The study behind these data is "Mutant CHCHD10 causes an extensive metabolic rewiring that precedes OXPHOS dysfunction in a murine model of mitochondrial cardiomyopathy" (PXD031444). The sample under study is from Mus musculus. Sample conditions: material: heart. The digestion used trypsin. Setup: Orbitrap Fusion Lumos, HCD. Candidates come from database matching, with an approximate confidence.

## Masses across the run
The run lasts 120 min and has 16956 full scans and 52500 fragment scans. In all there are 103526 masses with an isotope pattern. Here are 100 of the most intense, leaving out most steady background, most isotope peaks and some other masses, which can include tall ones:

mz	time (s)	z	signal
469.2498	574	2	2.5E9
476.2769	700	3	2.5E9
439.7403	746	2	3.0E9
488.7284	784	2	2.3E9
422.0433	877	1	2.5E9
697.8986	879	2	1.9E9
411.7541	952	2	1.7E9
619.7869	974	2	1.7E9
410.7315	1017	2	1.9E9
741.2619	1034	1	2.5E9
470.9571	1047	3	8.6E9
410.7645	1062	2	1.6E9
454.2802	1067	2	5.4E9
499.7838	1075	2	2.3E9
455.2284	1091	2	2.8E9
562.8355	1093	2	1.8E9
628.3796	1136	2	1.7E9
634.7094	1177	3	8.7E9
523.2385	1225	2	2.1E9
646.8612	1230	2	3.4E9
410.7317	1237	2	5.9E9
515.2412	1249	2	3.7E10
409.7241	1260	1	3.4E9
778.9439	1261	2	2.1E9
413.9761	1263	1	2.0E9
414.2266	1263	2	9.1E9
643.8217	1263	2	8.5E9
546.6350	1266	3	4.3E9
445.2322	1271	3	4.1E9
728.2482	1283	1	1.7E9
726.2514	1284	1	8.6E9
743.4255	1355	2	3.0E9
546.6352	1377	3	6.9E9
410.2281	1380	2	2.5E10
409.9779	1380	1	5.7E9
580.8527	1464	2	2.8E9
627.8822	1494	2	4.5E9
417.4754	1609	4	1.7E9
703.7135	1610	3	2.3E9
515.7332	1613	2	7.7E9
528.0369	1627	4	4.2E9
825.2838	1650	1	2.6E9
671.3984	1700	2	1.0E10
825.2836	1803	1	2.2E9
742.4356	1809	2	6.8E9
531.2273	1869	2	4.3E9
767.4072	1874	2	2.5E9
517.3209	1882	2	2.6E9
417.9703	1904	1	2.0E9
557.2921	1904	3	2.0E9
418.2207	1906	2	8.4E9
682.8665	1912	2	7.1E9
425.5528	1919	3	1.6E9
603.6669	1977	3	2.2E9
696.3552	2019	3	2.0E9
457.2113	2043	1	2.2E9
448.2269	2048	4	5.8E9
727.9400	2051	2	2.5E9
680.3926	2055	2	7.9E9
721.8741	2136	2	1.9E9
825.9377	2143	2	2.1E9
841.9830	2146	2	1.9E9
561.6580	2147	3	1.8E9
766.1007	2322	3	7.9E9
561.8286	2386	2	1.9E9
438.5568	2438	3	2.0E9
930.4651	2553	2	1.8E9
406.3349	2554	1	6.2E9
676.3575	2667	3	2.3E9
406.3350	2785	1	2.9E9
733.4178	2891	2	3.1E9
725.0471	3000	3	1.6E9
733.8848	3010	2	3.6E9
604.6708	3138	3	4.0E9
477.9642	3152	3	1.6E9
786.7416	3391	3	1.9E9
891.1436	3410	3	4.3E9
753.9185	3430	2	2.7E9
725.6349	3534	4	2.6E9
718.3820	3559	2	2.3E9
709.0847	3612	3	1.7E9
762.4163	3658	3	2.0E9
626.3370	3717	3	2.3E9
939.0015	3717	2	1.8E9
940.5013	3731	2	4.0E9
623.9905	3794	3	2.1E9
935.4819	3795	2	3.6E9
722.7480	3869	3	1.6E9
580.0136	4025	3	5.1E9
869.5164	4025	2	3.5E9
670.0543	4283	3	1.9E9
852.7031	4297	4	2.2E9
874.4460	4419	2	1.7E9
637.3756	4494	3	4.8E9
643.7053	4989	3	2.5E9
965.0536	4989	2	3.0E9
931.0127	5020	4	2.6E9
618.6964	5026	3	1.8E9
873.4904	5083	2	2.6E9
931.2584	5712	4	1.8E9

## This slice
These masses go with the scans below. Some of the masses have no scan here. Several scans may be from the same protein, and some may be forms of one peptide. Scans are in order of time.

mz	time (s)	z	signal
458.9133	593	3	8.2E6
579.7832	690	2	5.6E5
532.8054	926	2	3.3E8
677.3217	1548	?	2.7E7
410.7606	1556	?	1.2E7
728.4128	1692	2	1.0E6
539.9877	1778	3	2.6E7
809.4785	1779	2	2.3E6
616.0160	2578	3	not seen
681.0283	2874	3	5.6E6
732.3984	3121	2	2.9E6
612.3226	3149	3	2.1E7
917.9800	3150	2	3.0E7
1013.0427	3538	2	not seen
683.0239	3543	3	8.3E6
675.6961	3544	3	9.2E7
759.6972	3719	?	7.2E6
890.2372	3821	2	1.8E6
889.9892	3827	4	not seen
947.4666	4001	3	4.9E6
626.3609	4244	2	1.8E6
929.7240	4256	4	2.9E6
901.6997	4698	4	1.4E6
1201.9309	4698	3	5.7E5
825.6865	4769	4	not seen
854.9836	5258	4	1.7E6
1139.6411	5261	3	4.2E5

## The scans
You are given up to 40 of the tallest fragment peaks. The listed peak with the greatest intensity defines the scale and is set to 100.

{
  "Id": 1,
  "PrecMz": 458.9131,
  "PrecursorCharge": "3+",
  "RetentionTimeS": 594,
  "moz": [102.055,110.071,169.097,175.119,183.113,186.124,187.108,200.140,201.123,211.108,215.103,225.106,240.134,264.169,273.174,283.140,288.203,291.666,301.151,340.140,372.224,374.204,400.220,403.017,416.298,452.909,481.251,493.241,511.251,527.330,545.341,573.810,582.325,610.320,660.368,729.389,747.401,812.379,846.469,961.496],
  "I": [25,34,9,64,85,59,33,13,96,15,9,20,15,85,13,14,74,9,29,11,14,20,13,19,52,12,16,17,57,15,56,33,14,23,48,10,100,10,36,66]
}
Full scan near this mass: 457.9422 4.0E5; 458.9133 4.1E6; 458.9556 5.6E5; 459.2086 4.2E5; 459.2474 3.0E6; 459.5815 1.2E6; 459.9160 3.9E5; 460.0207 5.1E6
Top candidate: unassigned

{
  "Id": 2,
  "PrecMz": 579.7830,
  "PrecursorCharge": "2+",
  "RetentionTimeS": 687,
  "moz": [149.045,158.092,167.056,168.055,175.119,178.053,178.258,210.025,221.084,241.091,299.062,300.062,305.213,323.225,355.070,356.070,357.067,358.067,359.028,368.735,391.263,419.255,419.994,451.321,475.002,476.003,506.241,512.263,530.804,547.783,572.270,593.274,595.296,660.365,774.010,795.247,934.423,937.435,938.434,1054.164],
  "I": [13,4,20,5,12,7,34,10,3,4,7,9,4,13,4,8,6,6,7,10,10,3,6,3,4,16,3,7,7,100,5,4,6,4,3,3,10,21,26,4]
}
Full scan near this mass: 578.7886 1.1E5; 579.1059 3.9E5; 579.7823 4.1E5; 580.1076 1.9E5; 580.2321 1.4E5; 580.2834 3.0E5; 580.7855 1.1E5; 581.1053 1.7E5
Top candidate: [TMTpro]-NM[Oxidation]SAMER (leaning, 80%)
Source protein: Actin-related protein 2/3 complex subunit 1A (Arpc1a, Q9R0Q6), if the peptide is right
Fragment ions: y1-17 158.09, y1 175.12, tag ion 305.21, a1 391.26, b1 419.26, y4 506.24, parent-64^2 547.78, y5 593.27, b4-64 660.37

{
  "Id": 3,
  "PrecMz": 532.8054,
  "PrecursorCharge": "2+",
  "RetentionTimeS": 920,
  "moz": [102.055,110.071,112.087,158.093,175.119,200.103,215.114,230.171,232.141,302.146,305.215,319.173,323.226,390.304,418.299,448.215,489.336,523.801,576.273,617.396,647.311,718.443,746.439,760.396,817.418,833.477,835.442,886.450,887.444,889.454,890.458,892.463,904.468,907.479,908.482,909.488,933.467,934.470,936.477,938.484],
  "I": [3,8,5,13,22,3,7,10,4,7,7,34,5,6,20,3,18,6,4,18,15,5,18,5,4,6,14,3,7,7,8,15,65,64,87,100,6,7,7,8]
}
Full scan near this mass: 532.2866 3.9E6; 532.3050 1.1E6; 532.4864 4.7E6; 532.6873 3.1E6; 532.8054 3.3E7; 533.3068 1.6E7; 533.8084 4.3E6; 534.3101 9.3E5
Top candidate: [TMTpro]-LAQESGR (confident, 99%)
Source protein: Isocitrate dehydrogenase [NAD] subunit gamma 1, mitochondrial (Idh3g, P70404)
Fragment ions: imm(E) 102.06, imm(R-17) 112.09, y1-17 158.09, y1 175.12, y2-17 215.11, y2 232.14, y3-17 302.15, tag ion 305.22, y3 319.17, a1 390.30, b1 418.30, y4 448.22, b2 489.34, parent-18^2 523.80, y5 576.27, b3 617.40, y6 647.31, a4 718.44, b4 746.44, b5 833.48

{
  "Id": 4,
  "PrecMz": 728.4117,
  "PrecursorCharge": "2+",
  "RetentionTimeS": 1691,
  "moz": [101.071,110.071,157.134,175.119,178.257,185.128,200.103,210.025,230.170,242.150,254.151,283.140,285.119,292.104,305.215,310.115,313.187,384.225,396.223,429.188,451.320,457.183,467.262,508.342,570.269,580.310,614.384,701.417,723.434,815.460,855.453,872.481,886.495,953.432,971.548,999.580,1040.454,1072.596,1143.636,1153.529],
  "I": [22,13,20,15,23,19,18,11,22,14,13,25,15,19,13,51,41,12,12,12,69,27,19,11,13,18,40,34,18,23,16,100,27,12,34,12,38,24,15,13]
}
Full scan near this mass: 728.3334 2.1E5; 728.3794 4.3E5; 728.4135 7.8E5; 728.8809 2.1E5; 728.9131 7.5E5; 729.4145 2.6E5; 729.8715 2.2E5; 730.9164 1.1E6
Top candidate: ALQATVGNSYK[TMTpro] (confident, 99%)
Source protein: Lysosome-associated membrane glycoprotein 1 (Lamp1, P11438)
Fragment ions: imm(Q) 101.07, a2 157.13, b2 185.13, internal QA 200.10, internal LQ 242.15, tag ion 305.22, b3 313.19, b4 384.23, y1 451.32, b5-18 467.26, y2 614.38, y3 701.42, y4 815.46, y5-17 855.45, y5 872.48, y6 971.55, y7 1072.60, y8 1143.64

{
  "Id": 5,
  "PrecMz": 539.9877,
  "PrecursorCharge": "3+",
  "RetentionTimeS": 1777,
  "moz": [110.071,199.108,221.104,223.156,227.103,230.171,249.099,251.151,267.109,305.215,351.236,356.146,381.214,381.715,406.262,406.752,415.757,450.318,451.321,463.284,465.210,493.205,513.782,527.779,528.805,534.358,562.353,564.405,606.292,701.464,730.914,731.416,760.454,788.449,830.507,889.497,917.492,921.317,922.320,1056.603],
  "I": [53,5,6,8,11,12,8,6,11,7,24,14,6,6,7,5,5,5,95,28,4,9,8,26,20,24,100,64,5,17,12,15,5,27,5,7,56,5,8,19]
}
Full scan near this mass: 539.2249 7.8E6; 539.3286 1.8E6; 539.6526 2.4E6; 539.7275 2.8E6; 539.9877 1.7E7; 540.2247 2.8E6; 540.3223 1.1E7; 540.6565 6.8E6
Top candidate: [TMTpro]-TGVPEEHIK[TMTpro] (confident, 99%)
Source protein: NADH dehydrogenase [ubiquinone] iron-sulfur protein 4, mitochondrial (Ndufs4, Q9CXZ1)
Fragment ions: imm(H) 110.07, internal PE-28 199.11, internal HI-28 223.16, internal PE 227.10, internal EH-18 249.10, internal HI 251.15, internal EH 267.11, tag ion 305.22, y3^2 351.24, internal PEE 356.15, b1 406.26, y4-18^2 406.75, y4^2 415.76, y1 451.32, b2 463.28, internal PEEH 493.21, b7^2 527.78, y6^2 528.81, a3 534.36, b3 562.35, y2 564.41, internal PEEHI 606.29, y3 701.46, a5 760.45, b5 788.45, y4 830.51, a6 889.50, b6 917.49, y6 1056.60

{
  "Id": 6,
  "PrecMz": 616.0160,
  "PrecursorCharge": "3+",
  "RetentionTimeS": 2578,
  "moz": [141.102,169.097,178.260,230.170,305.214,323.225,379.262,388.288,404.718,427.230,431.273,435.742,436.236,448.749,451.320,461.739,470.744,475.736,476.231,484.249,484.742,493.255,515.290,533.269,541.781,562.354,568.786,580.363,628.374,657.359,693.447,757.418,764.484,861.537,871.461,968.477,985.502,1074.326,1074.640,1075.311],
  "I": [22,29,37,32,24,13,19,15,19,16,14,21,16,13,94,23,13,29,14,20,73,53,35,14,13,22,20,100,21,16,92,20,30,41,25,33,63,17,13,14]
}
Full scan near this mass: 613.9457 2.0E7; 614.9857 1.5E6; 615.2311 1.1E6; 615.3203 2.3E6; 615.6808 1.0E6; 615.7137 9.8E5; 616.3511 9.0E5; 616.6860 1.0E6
Top candidate: [TMTpro]-GH[Oxidation]LENNPALEK[TMTpro] (leaning, 75%)
Source protein: Large ribosomal subunit protein uL10 (Rplp0, P14869), if the peptide is right
Fragment ions: internal PA-28 141.10, internal PA 169.10, tag ion 305.21, b5-18^2 427.23, y5^2 431.27, b5^2 436.24, y1 451.32, b6-18^2 484.25, b6-17^2 484.74, b6^2 493.26, b2 515.29, b7-17^2 533.27, b7^2 541.78, y2-18 562.35, b8-17^2 568.79, y2 580.36, b3 628.37, y3 693.45, b4 757.42, y4 764.48, y5 861.54, b5 871.46, b6-17 968.48, b6 985.50

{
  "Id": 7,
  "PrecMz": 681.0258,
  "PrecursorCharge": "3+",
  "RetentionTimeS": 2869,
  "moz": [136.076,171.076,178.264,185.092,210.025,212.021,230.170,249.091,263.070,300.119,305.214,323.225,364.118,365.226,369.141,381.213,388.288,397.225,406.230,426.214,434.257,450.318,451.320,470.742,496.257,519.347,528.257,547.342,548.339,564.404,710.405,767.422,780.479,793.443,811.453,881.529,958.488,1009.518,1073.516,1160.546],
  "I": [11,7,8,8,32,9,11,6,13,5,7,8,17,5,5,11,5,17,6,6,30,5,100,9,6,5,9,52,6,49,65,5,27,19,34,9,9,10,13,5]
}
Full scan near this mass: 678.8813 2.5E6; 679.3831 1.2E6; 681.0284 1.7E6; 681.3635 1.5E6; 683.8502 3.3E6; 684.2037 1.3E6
Top candidate: [TMTpro]-EIYTM[Oxidation]DSTTDIK[TMTpro] (confident, 99%)
Source protein: Lysosome-associated membrane glycoprotein 1 (Lamp1, P11438)
Fragment ions: imm(Y) 136.08, internal TM[Oxidation] 249.09, internal M[Oxidation]D 263.07, tag ion 305.21, internal TM[Oxidation]D 364.12, b1 434.26, y1 451.32, a2 519.35, b2 547.34, y2 564.40, b3 710.41, y4 780.48, b4-18 793.44, b4 811.45, y5 881.53, b5 958.49, b6-64 1009.52, b6 1073.52, b7 1160.55

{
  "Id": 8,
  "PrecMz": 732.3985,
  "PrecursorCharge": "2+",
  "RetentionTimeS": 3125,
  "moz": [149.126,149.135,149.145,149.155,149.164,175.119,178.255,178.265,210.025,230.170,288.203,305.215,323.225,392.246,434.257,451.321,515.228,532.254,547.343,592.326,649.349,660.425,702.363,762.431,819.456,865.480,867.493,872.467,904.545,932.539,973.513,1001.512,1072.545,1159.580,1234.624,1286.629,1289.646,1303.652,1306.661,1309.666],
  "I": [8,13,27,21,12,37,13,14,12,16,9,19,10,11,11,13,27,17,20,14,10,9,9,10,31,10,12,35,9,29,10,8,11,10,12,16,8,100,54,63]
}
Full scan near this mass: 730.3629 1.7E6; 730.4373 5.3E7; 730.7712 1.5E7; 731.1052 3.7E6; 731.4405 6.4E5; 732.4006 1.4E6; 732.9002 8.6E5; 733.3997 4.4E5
Top candidate: [TMTpro]-SAEGIGLPMER (confident, 99%)
Source protein: Supervillin (Svil, Q8K4L3)
Fragment ions: y1 175.12, tag ion 305.22, b1 392.25, y4-17 515.23, y4 532.25, b3 592.33, b4 649.35, y6 702.36, b5 762.43, b6 819.46, y8 872.47, a7 904.55, b7 932.54, y9 1001.51, y10 1072.55

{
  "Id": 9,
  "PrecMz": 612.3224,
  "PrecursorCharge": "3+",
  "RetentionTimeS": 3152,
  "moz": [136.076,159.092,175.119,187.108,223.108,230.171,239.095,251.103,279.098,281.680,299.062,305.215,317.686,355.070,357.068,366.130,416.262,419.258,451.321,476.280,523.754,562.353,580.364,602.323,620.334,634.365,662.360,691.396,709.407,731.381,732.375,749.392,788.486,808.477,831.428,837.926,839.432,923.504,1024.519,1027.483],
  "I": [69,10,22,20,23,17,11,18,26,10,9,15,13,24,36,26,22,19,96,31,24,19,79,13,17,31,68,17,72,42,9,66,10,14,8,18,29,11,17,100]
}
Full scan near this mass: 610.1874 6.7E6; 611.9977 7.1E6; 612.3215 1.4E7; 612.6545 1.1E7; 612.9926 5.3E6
Top candidate: [TMTpro]-NGWSYDVEEK[TMTpro] (confident, 99%)
Source protein: NADH dehydrogenase [ubiquinone] iron-sulfur protein 4, mitochondrial (Ndufs4, Q9CXZ1)
Fragment ions: imm(Y) 136.08, imm(W) 159.09, internal SY-28 223.11, internal SY 251.10, internal YD 279.10, y2-18^2 281.68, tag ion 305.22, internal SYD 366.13, b1 419.26, y1 451.32, b2 476.28, y2-18 562.35, y2 580.36, a3 634.37, b3 662.36, y3-18 691.40, y3 709.41, b4-18 731.38, b4 749.39, y4 808.48, y5 923.50, b6 1027.48

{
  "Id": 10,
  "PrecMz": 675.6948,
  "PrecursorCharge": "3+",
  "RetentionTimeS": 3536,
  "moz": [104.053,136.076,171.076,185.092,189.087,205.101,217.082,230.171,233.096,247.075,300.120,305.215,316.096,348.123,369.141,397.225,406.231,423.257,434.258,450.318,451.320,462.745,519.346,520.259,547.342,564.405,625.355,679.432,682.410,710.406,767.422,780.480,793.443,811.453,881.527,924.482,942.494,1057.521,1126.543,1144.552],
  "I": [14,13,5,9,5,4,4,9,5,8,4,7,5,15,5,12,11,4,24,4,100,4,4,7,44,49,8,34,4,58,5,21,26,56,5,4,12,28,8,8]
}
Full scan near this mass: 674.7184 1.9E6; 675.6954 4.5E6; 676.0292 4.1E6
Against scan 7, this peptide measures about 15.99 Da lighter. The peaks in common include scan 7's b1, b2, b3, b4, y1, y2, y4 and y5. Moved by the same mass: scan 7's b5 to 942.49, b6 to 1057.52, b7 to 1144.55.
Top candidate: [TMTpro]-EIYTMDSTTDIK[TMTpro] (confident, 99%)
Source protein: Lysosome-associated membrane glycoprotein 1 (Lamp1, P11438)
Fragment ions: imm(M) 104.05, imm(Y) 136.08, internal ST-18 171.08, internal ST 189.09, internal TM-28 205.10, internal TD 217.08, internal TM 233.10, internal MD 247.08, tag ion 305.22, internal TMD 348.12, b1 434.26, y1 451.32, a2 519.35, b2 547.34, y2 564.41, y3 679.43, a3 682.41, b3 710.41, y4 780.48, b4-18 793.44, b4 811.45, y5 881.53, b5-18 924.48, b5 942.49, b6 1057.52, b7-18 1126.54, b7 1144.55

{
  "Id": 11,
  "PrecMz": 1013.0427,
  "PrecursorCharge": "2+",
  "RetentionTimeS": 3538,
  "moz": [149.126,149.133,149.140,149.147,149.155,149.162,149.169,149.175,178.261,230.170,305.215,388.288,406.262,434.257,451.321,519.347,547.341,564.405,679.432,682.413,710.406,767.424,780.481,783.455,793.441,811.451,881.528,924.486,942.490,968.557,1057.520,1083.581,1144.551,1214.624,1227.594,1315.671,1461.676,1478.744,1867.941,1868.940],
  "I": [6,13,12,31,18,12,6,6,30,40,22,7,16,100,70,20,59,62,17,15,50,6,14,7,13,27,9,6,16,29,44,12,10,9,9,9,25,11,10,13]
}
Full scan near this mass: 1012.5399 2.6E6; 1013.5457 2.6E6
Same neutral mass as scan 10, in a different charge state and at about the same time. Recurring here: scan 10's b5, b6, b7, y1, y2, y3, y4 and y5.
Top candidate: [TMTpro]-EIYTMDSTTDIK[TMTpro] (confident, 99%)
Source protein: Lysosome-associated membrane glycoprotein 1 (Lamp1, P11438)
Fragment ions: tag ion 305.22, a1 406.26, b1 434.26, y1 451.32, a2 519.35, b2 547.34, y2 564.41, y3 679.43, a3 682.41, b3 710.41, y4 780.48, a4 783.46, b4-18 793.44, b4 811.45, y5 881.53, b5-18 924.49, b5 942.49, y6 968.56, b6 1057.52, y7 1083.58, b7 1144.55, y8 1214.62, b8-18 1227.59, y9 1315.67, b10 1461.68, y10 1478.74

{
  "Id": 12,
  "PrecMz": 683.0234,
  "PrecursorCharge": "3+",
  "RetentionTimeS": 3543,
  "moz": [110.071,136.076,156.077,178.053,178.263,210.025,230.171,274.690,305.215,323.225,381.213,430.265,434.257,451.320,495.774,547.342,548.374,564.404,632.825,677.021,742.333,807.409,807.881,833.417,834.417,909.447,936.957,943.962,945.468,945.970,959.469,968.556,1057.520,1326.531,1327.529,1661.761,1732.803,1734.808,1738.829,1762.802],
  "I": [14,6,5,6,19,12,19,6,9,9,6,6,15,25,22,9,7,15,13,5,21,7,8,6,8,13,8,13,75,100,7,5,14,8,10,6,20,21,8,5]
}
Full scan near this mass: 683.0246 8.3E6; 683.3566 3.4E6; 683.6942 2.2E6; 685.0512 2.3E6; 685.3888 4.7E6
Top candidate: [TMTpro]-EIYTMDSTTDIK[TMTpro] and a sodium ion in place of a proton (+21.982 Da), position not fixed by the fragments (tentative, 40%)
Source protein: Lysosome-associated membrane glycoprotein 1 (Lamp1, P11438), if the peptide is right
Fragment ions: imm(Y) 136.08, tag ion 305.22, b1 434.26, y1 451.32, b2 547.34, y2 564.40, parent-18^3 677.02, y11^2 807.41, y6 968.56

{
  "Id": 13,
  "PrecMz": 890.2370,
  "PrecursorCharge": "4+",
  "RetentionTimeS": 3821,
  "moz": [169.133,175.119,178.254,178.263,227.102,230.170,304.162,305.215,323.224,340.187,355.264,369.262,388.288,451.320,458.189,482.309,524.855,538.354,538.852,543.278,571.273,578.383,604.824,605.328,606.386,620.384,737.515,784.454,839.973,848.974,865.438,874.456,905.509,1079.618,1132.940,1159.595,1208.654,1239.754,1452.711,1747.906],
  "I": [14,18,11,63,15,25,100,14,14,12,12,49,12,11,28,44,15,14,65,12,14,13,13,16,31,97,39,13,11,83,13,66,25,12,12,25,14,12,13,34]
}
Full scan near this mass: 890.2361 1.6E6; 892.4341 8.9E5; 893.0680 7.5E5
Top candidate: [TMTpro]-K[TMTpro]PELYPSGSEIPVVEDEEK[TMTpro]VDER via the M+1 peak (confident, 99%)
Source protein: a variant or close relative of Supervillin (Svil, Q8K4L3)
Fragment ions: y1 175.12, internal PE 227.10, y2 304.16, tag ion 305.22, internal PEL 340.19, b1^2 369.26, internal PSGSE 458.19, b3^2 482.31, b4^2 538.85, internal PSGSEI 571.27, y7^2 604.82, y7^2 iso1 605.33, b5^2 620.38, b1 737.52, b9^2 784.45, b10-18^2 839.97, b10^2 848.97, y20^3 865.44, y12^2 874.46, b11^2 905.51, y18^2 1159.60, y7 1208.65, b5 1239.75, y9 1452.71, y12 1747.91

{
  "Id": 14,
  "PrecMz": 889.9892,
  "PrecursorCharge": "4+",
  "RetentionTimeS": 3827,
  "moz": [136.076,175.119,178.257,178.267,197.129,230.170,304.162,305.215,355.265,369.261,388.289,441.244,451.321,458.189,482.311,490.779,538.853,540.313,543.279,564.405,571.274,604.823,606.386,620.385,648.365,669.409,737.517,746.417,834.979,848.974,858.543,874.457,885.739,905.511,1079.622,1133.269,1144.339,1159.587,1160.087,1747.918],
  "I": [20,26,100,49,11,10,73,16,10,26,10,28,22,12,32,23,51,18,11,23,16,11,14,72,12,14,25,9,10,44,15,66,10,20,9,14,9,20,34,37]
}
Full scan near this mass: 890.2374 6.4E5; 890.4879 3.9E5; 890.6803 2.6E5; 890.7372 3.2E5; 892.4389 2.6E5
Top candidate: [TMTpro]-K[TMTpro]PELYPSGSEIPVVEDEEK[TMTpro]VDER (fairly confident, 90%)
Source protein: a variant or close relative of Supervillin (Svil, Q8K4L3)
Fragment ions: imm(Y) 136.08, y1 175.12, internal PV 197.13, y2 304.16, tag ion 305.22, b1^2 369.26, internal PSGSE 458.19, b3^2 482.31, b4^2 538.85, y6^2 540.31, internal PSGSEI 571.27, y7^2 604.82, b5^2 620.39, b1 737.52, b10^2 848.97, y12^2 874.46, parent-17^4 885.74, b11^2 905.51, y18^2 1159.59, y18^2 iso1 1160.09, y12 1747.92

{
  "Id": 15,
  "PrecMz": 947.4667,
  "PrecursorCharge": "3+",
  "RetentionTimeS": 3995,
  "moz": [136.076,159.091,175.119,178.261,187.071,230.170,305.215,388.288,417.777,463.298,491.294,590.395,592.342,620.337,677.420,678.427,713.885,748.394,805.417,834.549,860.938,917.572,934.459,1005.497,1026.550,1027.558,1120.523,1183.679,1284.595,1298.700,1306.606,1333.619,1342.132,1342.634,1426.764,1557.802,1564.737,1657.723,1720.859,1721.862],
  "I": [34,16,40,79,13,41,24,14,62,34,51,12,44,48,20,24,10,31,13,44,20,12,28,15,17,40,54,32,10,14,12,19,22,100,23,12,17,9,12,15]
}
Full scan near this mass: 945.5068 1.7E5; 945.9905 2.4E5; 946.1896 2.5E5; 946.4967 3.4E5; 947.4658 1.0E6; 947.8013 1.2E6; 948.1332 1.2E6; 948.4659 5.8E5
Top candidate: [TMTpro]-WEQGQ[Deamidated]ADYMGADSFDNIK[TMTpro]R (confident, 99%)
Source protein: Glycogenin-1 (Gyg1, Q9R062)
Fragment ions: imm(Y) 136.08, imm(W) 159.09, y1 175.12, internal GQ[Deamidated] 187.07, tag ion 305.22, y4^2 417.78, a1 463.30, b1 491.29, y2-17 590.40, y7^2 592.34, b2 620.34, y10^2 713.89, b3 748.39, b4 805.42, y4 834.55, y12^2 860.94, b5 934.46, b6 1005.50, b7 1120.52, y7 1183.68, y8 1298.70, y10 1426.76, y11 1557.80, b12 1657.72, y12 1720.86, y12 iso1 1721.86

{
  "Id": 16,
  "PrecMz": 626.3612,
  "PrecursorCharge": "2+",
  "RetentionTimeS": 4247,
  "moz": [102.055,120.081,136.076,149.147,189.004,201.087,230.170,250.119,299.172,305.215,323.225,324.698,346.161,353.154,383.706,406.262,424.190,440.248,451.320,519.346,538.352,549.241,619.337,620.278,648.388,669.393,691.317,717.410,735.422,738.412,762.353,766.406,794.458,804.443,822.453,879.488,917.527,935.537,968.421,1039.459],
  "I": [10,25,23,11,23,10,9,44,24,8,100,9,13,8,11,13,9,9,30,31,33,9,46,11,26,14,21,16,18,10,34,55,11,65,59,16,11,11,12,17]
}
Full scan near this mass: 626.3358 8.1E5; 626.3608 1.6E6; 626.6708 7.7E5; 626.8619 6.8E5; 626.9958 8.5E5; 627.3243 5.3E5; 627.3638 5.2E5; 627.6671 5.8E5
Top candidate: [TMTpro]-TLESSIQGL (confident, 99%)
Source protein: Actin-related protein 2/3 complex subunit 1A (Arpc1a, Q9R0Q6)
Fragment ions: imm(E) 102.06, y3-18 299.17, tag ion 305.22, b1 406.26, b2 519.35, b3 648.39, b4-18 717.41, b4 735.42, a5 794.46, b5-18 804.44, b5 822.45, b6-18 917.53, b6 935.54

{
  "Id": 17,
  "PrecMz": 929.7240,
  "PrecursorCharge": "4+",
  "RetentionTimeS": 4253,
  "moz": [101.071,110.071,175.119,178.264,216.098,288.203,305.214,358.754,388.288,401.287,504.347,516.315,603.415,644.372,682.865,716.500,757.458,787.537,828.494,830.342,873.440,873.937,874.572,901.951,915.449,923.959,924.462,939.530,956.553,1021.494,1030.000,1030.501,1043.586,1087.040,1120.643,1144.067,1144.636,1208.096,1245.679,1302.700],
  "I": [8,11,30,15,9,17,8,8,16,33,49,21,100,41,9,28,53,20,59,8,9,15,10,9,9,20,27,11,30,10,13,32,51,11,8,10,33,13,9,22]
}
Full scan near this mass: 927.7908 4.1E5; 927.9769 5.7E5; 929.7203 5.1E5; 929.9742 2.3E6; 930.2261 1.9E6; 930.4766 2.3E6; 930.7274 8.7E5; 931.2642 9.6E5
Top candidate: K[TMTpro]AVLASMDNENMHTPDIGGQGTTSQAIQDIIR (confident, 99%)
Source protein: Isocitrate dehydrogenase [NAD] subunit gamma 1, mitochondrial (Idh3g, P70404)
Fragment ions: imm(Q) 101.07, imm(H) 110.07, y1 175.12, internal SQ 216.10, y2 288.20, tag ion 305.21, b4^2 358.75, y3 401.29, b2 504.35, y4 516.32, b3 603.42, y5 644.37, b4 716.50, y6 757.46, b5 787.54, y7 828.49, b13^2 873.44, b13^2 iso1 873.94, b6 874.57, b14-17^2 915.45, b14^2 923.96, b14^2 iso1 924.46, y8-17 939.53, y8 956.55, b16-17^2 1021.49, b16^2 1030.00, b16^2 iso1 1030.50, y9 1043.59, b8 1120.64, y10 1144.64, y11 1245.68, y12 1302.70

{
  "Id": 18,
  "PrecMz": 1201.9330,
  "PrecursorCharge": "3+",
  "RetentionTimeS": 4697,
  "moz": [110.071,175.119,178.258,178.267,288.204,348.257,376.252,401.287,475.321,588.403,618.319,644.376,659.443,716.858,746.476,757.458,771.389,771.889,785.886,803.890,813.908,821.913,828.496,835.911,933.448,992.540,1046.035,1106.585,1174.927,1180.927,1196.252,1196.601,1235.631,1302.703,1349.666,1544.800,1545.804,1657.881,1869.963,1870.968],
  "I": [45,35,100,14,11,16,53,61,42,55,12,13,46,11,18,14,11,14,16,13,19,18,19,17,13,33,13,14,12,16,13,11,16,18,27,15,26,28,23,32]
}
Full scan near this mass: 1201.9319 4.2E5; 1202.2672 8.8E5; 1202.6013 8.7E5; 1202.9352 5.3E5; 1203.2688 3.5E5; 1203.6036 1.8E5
Against scan 17, this peptide measures about 112.09 Da lighter. Recurring here: that scan's y1, y2, y3, y5, y6, y7 and y12.
Top candidate: [TMTpro]-AVLASMDNENM[Oxidation]HTPDIGGQGTTSQAIQDIIR (confident, 99%)
Source protein: Isocitrate dehydrogenase [NAD] subunit gamma 1, mitochondrial (Idh3g, P70404)
Fragment ions: imm(H) 110.07, y1 175.12, y2 288.20, a1 348.26, b1 376.25, y3 401.29, b2 475.32, b3 588.40, y5 644.38, b4 659.44, b5 746.48, y6 757.46, y7 828.50, b7 992.54, y20-17^2 1046.04, b8 1106.59, parent-17^3 1196.25, b9 1235.63, y12 1302.70, b10 1349.67, y15 1544.80, y15 iso1 1545.80, y16 1657.88, y18 1869.96, y18 iso1 1870.97

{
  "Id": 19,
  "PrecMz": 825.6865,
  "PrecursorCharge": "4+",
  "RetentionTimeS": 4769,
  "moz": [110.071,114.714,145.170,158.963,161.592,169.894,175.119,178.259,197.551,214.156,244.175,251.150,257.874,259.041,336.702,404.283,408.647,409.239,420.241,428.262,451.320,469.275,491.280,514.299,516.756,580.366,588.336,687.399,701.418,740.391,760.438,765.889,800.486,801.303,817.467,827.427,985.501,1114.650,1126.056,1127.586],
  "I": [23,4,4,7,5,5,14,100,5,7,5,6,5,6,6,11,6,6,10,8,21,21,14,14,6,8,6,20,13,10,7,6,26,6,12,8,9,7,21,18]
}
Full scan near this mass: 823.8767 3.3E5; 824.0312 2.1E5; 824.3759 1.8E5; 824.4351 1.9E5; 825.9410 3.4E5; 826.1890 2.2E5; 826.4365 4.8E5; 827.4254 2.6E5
Top candidate: [TMTpro]-DAPVLHIC[Carbamidomethyl]ESK[TMTpro]AEDWLSPEPLER (fairly confident, 90%)
Source protein: Supervillin (Svil, Q8K4L3)
Fragment ions: imm(H) 110.07, y1 175.12, b1 420.24, b6^2 469.28, b2 491.28, y4 514.30, b3 588.34, b4 687.40, y6 740.39, b5 800.49, y7 827.43

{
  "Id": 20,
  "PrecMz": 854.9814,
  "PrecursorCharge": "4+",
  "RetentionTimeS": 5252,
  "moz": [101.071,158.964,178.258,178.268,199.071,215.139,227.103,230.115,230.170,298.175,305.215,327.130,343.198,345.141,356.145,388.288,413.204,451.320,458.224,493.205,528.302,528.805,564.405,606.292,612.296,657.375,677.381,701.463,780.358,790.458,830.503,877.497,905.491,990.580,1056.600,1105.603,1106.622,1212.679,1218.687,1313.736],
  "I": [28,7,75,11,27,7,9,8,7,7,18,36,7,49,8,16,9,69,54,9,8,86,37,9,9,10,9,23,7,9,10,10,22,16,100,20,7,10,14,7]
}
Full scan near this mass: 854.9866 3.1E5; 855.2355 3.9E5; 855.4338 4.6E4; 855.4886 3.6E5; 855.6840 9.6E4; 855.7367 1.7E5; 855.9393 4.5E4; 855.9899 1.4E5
Against scan 5, the neutral mass is about 1798.96 Da heavier. Shared peaks include that scan's y1, y2, y3, y4, y6 and y6^2.
Top candidate: DTQLITVDEK[TMTpro]LDITTLTGVPEEHIK[TMTpro] (fairly confident, 90%)
Source protein: NADH dehydrogenase [ubiquinone] iron-sulfur protein 4, mitochondrial (Ndufs4, Q9CXZ1)
Fragment ions: imm(Q) 101.07, b2-18 199.07, internal IT 215.14, internal PE 227.10, internal TQ 230.12, tag ion 305.22, b3-18 327.13, internal TQL 343.20, b3 345.14, internal PEE 356.15, y1 451.32, b4 458.22, internal PEEH 493.21, y6^2 528.81, y2 564.41, internal PEEHI 606.29, y9^2 657.38, internal DEK[TMTpro] 677.38, y3 701.46, internal DEK[TMTpro]L 790.46, y4 830.50, y6 1056.60, y9 1313.74

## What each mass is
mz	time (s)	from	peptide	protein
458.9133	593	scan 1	unassigned	-
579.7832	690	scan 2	[TMTpro]-NM[Oxidation]SAMER (uncertain)	Arpc1a, if the peptide is right
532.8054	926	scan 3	[TMTpro]-LAQESGR	Idh3g
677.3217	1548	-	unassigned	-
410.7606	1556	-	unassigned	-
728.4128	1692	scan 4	ALQATVGNSYK[TMTpro]	Lamp1
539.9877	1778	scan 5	[TMTpro]-TGVPEEHIK[TMTpro]	Ndufs4
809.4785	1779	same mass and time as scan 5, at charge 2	[TMTpro]-TGVPEEHIK[TMTpro]	Ndufs4
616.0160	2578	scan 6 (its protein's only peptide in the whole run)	[TMTpro]-GH[Oxidation]LENNPALEK[TMTpro] (uncertain)	Rplp0, if the peptide is right (rests on one peptide)
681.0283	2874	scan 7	[TMTpro]-EIYTM[Oxidation]DSTTDIK[TMTpro]	Lamp1
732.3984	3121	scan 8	[TMTpro]-SAEGIGLPMER	Svil
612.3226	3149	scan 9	[TMTpro]-NGWSYDVEEK[TMTpro]	Ndufs4
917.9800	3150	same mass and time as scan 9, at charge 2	[TMTpro]-NGWSYDVEEK[TMTpro]	Ndufs4
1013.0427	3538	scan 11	[TMTpro]-EIYTMDSTTDIK[TMTpro]	Lamp1
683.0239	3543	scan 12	[TMTpro]-EIYTMDSTTDIK[TMTpro], carrying a sodium ion in place of a proton (+21.982 Da) at an undetermined site (only a guess)	Lamp1, if the peptide is right
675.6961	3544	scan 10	[TMTpro]-EIYTMDSTTDIK[TMTpro]	Lamp1
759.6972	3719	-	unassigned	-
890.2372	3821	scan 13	[TMTpro]-K[TMTpro]PELYPSGSEIPVVEDEEK[TMTpro]VDER via the M+1 peak	a variant or close relative of Svil
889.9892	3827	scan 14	[TMTpro]-K[TMTpro]PELYPSGSEIPVVEDEEK[TMTpro]VDER	a variant or close relative of Svil
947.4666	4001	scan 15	[TMTpro]-WEQGQ[Deamidated]ADYMGADSFDNIK[TMTpro]R	Gyg1
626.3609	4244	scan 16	[TMTpro]-TLESSIQGL	Arpc1a
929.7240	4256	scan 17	K[TMTpro]AVLASMDNENMHTPDIGGQGTTSQAIQDIIR	Idh3g
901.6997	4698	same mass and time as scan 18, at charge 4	[TMTpro]-AVLASMDNENM[Oxidation]HTPDIGGQGTTSQAIQDIIR	Idh3g
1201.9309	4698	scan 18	[TMTpro]-AVLASMDNENM[Oxidation]HTPDIGGQGTTSQAIQDIIR	Idh3g
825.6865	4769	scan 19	[TMTpro]-DAPVLHIC[Carbamidomethyl]ESK[TMTpro]AEDWLSPEPLER	Svil
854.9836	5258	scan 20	DTQLITVDEK[TMTpro]LDITTLTGVPEEHIK[TMTpro]	Ndufs4
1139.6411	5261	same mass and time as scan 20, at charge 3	DTQLITVDEK[TMTpro]LDITTLTGVPEEHIK[TMTpro]	Ndufs4

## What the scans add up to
- Scans 3, 17 and 18: 3 peptides of Isocitrate dehydrogenase [NAD] subunit gamma 1, mitochondrial (Idh3g, P70404). These scans cover residues 207-213 and 350-381 of its 393 residues.
- Scans 4, 7, 10 and 11: 2 peptides of Lysosome-associated membrane glycoprotein 1 (Lamp1, P11438). These scans cover residues 129-140 and 316-326 of its 406 residues. Scan 12 may belong here too.
- Scans 5, 9 and 20: 3 peptides of NADH dehydrogenase [ubiquinone] iron-sulfur protein 4, mitochondrial (Ndufs4, Q9CXZ1). These scans cover residues 49-73 and 141-150 of its 175 residues.
- Scans 8, 13, 14 and 19: 3 peptides of Supervillin (Svil, Q8K4L3) or of its close relatives.